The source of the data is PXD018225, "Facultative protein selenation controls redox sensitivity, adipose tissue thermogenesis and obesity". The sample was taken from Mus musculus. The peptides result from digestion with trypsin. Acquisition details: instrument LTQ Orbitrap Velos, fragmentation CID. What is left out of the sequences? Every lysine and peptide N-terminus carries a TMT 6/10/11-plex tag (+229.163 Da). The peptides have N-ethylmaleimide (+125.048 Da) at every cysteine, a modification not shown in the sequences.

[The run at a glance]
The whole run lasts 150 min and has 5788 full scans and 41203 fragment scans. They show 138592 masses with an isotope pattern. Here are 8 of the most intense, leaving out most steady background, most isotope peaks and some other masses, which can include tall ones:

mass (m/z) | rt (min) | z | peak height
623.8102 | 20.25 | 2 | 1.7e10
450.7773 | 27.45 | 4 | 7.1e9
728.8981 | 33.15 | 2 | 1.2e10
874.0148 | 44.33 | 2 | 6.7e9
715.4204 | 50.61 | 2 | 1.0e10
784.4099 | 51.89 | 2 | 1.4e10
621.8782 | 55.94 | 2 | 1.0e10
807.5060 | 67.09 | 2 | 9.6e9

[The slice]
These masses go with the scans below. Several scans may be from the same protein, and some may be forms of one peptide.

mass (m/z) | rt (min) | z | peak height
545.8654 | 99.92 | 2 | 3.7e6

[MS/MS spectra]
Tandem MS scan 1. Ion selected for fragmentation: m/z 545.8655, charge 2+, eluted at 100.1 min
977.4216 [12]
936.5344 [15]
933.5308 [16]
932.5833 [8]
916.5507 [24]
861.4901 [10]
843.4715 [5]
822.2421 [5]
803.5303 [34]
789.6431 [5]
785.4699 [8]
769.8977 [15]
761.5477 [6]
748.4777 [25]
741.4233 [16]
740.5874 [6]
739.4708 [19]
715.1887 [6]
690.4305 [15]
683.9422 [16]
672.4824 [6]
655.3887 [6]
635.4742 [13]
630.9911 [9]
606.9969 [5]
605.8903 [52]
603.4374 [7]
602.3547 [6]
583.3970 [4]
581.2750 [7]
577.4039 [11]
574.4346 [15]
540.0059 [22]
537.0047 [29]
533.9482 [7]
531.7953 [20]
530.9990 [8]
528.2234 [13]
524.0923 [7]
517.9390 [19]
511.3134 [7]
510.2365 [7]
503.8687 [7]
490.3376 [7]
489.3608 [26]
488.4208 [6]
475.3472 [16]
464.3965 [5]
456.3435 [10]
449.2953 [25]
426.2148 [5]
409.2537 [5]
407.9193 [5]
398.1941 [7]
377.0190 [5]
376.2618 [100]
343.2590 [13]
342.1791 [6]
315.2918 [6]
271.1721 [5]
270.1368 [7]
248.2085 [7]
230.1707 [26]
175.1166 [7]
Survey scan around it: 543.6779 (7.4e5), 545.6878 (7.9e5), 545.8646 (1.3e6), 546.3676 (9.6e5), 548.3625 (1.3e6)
Suggested sequence: LIFSLLR
Confidence: 85%
Source protein: DnaJ heat shock protein family (Hsp40) member C13 (Dnajc13, D4AFX7)
Ion assignments:
* 175.1166 = y1 +R
* 748.4777 = y6
* 343.2590 = b1 +L
* 456.3435 = b2 +I
* 690.4305 = b4 +FS
* 803.5303 = b5 +L
* 271.1721 = y2-NH3
* 230.1707 = cleaved tag

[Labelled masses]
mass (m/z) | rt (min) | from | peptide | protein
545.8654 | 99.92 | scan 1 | LIFSLLR | Dnajc13